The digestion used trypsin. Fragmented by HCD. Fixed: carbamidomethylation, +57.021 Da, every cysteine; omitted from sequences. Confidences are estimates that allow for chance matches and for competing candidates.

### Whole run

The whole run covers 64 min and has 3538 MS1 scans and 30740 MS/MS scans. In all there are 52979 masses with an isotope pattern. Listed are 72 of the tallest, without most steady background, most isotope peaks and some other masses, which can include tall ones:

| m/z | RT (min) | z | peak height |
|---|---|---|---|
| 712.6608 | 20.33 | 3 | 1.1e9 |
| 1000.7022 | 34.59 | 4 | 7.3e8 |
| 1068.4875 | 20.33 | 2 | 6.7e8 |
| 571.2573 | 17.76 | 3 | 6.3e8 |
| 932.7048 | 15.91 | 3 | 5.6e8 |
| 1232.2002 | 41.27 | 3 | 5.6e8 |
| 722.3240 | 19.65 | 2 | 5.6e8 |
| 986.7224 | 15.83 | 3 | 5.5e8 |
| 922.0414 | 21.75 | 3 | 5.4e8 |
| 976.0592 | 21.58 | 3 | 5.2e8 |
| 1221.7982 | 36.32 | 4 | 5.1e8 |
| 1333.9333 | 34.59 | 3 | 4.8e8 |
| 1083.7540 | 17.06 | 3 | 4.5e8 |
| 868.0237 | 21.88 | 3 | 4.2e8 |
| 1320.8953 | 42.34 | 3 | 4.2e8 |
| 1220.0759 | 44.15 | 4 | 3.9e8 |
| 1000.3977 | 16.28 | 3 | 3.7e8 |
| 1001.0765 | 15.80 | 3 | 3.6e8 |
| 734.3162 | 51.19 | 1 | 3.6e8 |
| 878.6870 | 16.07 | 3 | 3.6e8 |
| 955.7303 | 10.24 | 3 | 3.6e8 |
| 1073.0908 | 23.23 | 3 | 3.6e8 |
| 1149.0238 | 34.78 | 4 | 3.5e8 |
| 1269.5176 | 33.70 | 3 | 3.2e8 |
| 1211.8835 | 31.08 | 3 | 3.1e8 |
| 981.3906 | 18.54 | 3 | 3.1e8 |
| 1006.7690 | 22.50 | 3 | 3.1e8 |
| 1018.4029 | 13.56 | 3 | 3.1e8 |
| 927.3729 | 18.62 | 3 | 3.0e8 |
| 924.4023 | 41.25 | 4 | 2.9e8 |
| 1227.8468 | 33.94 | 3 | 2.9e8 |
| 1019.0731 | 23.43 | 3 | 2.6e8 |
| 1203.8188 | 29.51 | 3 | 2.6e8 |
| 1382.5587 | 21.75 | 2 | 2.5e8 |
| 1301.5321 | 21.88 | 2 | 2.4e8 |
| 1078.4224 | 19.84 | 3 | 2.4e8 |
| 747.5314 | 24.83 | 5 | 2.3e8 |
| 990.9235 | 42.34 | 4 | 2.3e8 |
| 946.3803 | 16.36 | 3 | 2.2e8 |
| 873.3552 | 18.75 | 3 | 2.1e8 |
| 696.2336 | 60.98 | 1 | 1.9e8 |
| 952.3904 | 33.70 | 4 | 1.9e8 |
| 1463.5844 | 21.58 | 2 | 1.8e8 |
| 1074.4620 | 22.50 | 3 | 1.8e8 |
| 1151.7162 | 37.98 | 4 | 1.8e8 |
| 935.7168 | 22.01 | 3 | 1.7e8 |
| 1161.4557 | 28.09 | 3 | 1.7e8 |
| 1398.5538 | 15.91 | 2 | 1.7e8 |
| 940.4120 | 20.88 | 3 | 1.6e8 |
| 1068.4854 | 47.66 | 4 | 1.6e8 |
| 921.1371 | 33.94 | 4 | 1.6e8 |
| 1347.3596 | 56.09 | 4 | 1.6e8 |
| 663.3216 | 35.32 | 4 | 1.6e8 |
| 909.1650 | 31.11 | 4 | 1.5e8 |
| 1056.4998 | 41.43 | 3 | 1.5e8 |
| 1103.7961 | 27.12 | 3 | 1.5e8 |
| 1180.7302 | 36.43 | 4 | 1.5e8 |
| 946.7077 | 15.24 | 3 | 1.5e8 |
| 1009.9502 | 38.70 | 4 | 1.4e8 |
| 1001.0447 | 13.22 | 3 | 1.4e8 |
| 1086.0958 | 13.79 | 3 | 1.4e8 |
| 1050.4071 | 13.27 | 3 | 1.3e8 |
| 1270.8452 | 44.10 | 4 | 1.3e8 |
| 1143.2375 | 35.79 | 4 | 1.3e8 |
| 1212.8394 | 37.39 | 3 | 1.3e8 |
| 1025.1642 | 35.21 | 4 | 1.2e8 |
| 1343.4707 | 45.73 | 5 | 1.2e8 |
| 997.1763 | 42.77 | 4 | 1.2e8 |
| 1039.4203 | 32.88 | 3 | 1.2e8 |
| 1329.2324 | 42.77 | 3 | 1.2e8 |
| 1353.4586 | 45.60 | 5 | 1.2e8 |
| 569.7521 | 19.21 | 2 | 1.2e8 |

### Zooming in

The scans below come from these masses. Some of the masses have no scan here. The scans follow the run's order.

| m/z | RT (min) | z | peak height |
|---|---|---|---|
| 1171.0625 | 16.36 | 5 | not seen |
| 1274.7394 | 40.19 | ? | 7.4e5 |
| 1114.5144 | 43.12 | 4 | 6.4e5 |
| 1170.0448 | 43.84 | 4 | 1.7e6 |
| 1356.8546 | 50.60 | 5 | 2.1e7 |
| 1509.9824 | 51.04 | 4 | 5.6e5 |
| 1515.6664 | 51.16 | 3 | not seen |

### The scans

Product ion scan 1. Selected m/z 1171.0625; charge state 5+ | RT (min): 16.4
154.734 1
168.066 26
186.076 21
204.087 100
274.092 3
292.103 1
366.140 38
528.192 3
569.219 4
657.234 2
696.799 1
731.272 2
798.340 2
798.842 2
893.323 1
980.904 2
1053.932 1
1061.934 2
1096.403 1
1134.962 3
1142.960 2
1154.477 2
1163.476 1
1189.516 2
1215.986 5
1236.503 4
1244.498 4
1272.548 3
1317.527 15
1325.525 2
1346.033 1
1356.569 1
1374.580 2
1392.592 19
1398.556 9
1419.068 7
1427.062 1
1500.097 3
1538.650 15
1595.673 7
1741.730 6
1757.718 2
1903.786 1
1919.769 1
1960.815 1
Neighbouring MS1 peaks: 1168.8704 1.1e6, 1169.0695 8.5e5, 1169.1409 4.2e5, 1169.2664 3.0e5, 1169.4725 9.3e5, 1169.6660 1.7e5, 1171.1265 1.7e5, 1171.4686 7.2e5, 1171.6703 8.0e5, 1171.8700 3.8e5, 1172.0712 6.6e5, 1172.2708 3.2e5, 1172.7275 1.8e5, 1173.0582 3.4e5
Top hit: not identified

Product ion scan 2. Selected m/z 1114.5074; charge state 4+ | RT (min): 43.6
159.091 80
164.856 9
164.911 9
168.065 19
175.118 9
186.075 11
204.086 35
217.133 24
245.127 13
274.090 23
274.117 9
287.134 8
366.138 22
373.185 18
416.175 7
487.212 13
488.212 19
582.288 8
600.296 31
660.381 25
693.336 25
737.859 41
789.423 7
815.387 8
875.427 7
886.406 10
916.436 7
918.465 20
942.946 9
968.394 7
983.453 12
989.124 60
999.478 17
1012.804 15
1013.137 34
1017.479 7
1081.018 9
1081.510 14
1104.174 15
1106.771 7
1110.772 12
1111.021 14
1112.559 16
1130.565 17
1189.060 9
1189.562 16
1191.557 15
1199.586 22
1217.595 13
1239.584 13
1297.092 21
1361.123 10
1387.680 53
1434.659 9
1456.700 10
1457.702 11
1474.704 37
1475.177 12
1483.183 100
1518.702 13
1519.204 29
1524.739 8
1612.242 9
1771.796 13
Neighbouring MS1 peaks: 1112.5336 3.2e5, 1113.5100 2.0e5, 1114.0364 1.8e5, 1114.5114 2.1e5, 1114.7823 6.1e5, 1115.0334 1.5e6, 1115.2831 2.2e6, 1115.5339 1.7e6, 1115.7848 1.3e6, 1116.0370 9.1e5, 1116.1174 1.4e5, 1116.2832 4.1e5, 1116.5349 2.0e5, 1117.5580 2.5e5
Top hit: not identified

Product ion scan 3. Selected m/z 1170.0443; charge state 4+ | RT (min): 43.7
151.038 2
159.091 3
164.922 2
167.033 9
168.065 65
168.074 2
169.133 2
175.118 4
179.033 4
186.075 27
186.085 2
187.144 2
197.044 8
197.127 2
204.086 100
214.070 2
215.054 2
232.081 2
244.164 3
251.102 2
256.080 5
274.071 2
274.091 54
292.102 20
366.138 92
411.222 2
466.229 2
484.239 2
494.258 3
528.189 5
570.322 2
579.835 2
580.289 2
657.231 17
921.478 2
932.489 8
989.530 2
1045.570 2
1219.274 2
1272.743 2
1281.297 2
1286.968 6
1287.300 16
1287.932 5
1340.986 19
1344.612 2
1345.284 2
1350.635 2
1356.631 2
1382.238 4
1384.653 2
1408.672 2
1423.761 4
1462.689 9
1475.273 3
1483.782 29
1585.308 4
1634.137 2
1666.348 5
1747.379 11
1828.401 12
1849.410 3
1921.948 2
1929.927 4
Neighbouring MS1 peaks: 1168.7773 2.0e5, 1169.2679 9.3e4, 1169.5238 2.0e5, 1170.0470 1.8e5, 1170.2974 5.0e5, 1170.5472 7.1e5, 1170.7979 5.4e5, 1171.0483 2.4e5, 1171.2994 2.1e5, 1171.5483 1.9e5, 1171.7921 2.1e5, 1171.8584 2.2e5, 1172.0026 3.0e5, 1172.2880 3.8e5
Top hit: unidentified

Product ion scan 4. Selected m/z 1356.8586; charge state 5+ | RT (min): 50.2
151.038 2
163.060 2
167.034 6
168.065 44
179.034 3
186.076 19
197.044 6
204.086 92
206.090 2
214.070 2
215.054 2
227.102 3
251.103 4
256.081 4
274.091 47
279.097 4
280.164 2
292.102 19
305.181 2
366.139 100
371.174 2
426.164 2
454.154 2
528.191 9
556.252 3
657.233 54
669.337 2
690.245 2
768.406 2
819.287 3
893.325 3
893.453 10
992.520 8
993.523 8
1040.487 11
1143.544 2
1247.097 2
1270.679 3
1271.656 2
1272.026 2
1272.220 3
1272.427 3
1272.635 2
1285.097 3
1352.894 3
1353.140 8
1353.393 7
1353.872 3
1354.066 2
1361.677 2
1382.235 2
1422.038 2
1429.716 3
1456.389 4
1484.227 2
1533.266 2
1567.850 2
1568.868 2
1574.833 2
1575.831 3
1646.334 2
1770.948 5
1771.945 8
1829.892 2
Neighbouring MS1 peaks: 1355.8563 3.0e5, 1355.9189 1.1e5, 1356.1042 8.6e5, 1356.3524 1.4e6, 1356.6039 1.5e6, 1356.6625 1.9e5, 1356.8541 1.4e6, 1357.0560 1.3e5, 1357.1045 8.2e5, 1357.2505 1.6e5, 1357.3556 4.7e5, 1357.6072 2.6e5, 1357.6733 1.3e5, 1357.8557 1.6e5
Top hit: not identified

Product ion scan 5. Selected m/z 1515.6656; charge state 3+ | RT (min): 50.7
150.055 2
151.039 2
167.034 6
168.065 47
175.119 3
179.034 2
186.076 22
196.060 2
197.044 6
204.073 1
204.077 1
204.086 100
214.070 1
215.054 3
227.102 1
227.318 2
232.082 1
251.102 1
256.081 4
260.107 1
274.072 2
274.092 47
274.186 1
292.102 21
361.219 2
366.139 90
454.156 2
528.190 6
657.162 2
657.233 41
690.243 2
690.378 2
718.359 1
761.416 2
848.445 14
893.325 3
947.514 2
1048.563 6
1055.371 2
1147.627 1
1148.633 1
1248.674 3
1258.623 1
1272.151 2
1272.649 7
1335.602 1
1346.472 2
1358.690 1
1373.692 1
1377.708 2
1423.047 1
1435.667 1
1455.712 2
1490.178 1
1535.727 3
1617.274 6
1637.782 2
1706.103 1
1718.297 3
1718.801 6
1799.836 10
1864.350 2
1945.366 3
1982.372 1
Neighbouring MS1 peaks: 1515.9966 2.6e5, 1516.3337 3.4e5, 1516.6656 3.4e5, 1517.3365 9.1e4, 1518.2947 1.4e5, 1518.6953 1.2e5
Top hit: KLQHFHRTVLNFSSATDLLCR, glycosylated (about 2002 Da of glycan, composition uncertain)
Assignment confidence: 0.90
Peak labels:
  168.07 HexNAc-2H2O
  175.12 y1
  186.08 HexNAc-H2O
  204.09 HexNAc
  274.09 NeuAc-H2O
  292.10 NeuAc
  366.14 HexHexNAc
  528.19 Hex2HexNAc
  657.23 HexHexNAcNeuAc
  761.42 b12(2+)
  947.51 b7
  1048.56 b8
  1147.63 b9
  1148.63 b9+i
  1272.15 Y0(2+)
  1373.69 Y1(2+)
  1718.30 Y5(2+)
  1718.80 Y5(2+)+i

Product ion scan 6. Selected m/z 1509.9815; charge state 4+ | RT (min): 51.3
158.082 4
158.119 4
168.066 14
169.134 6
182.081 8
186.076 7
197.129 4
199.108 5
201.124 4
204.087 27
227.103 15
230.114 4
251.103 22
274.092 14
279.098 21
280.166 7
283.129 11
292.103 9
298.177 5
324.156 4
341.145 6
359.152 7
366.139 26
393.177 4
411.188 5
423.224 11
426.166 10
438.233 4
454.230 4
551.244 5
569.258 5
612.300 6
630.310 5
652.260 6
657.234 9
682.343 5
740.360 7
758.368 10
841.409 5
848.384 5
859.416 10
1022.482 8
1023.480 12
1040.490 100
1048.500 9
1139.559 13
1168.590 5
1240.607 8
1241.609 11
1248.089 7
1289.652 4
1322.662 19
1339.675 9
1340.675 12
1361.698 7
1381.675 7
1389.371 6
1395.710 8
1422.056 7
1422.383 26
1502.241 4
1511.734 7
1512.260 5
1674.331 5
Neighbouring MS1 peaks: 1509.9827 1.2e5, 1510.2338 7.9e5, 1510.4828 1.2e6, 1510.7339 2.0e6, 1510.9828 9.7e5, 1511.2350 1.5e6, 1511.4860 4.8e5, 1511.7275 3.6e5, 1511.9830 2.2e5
Top hit: no reliable match

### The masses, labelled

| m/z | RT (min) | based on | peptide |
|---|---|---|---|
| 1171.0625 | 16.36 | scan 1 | no label |
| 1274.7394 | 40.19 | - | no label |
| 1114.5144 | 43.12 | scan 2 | no label |
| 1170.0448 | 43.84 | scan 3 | no label |
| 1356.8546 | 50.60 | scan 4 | no label |
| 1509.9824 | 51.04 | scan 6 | no label |
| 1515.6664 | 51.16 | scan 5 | KLQHFHRTVLNFSSATDLLCR carrying about 2002 Da of N-glycan of unsettled composition |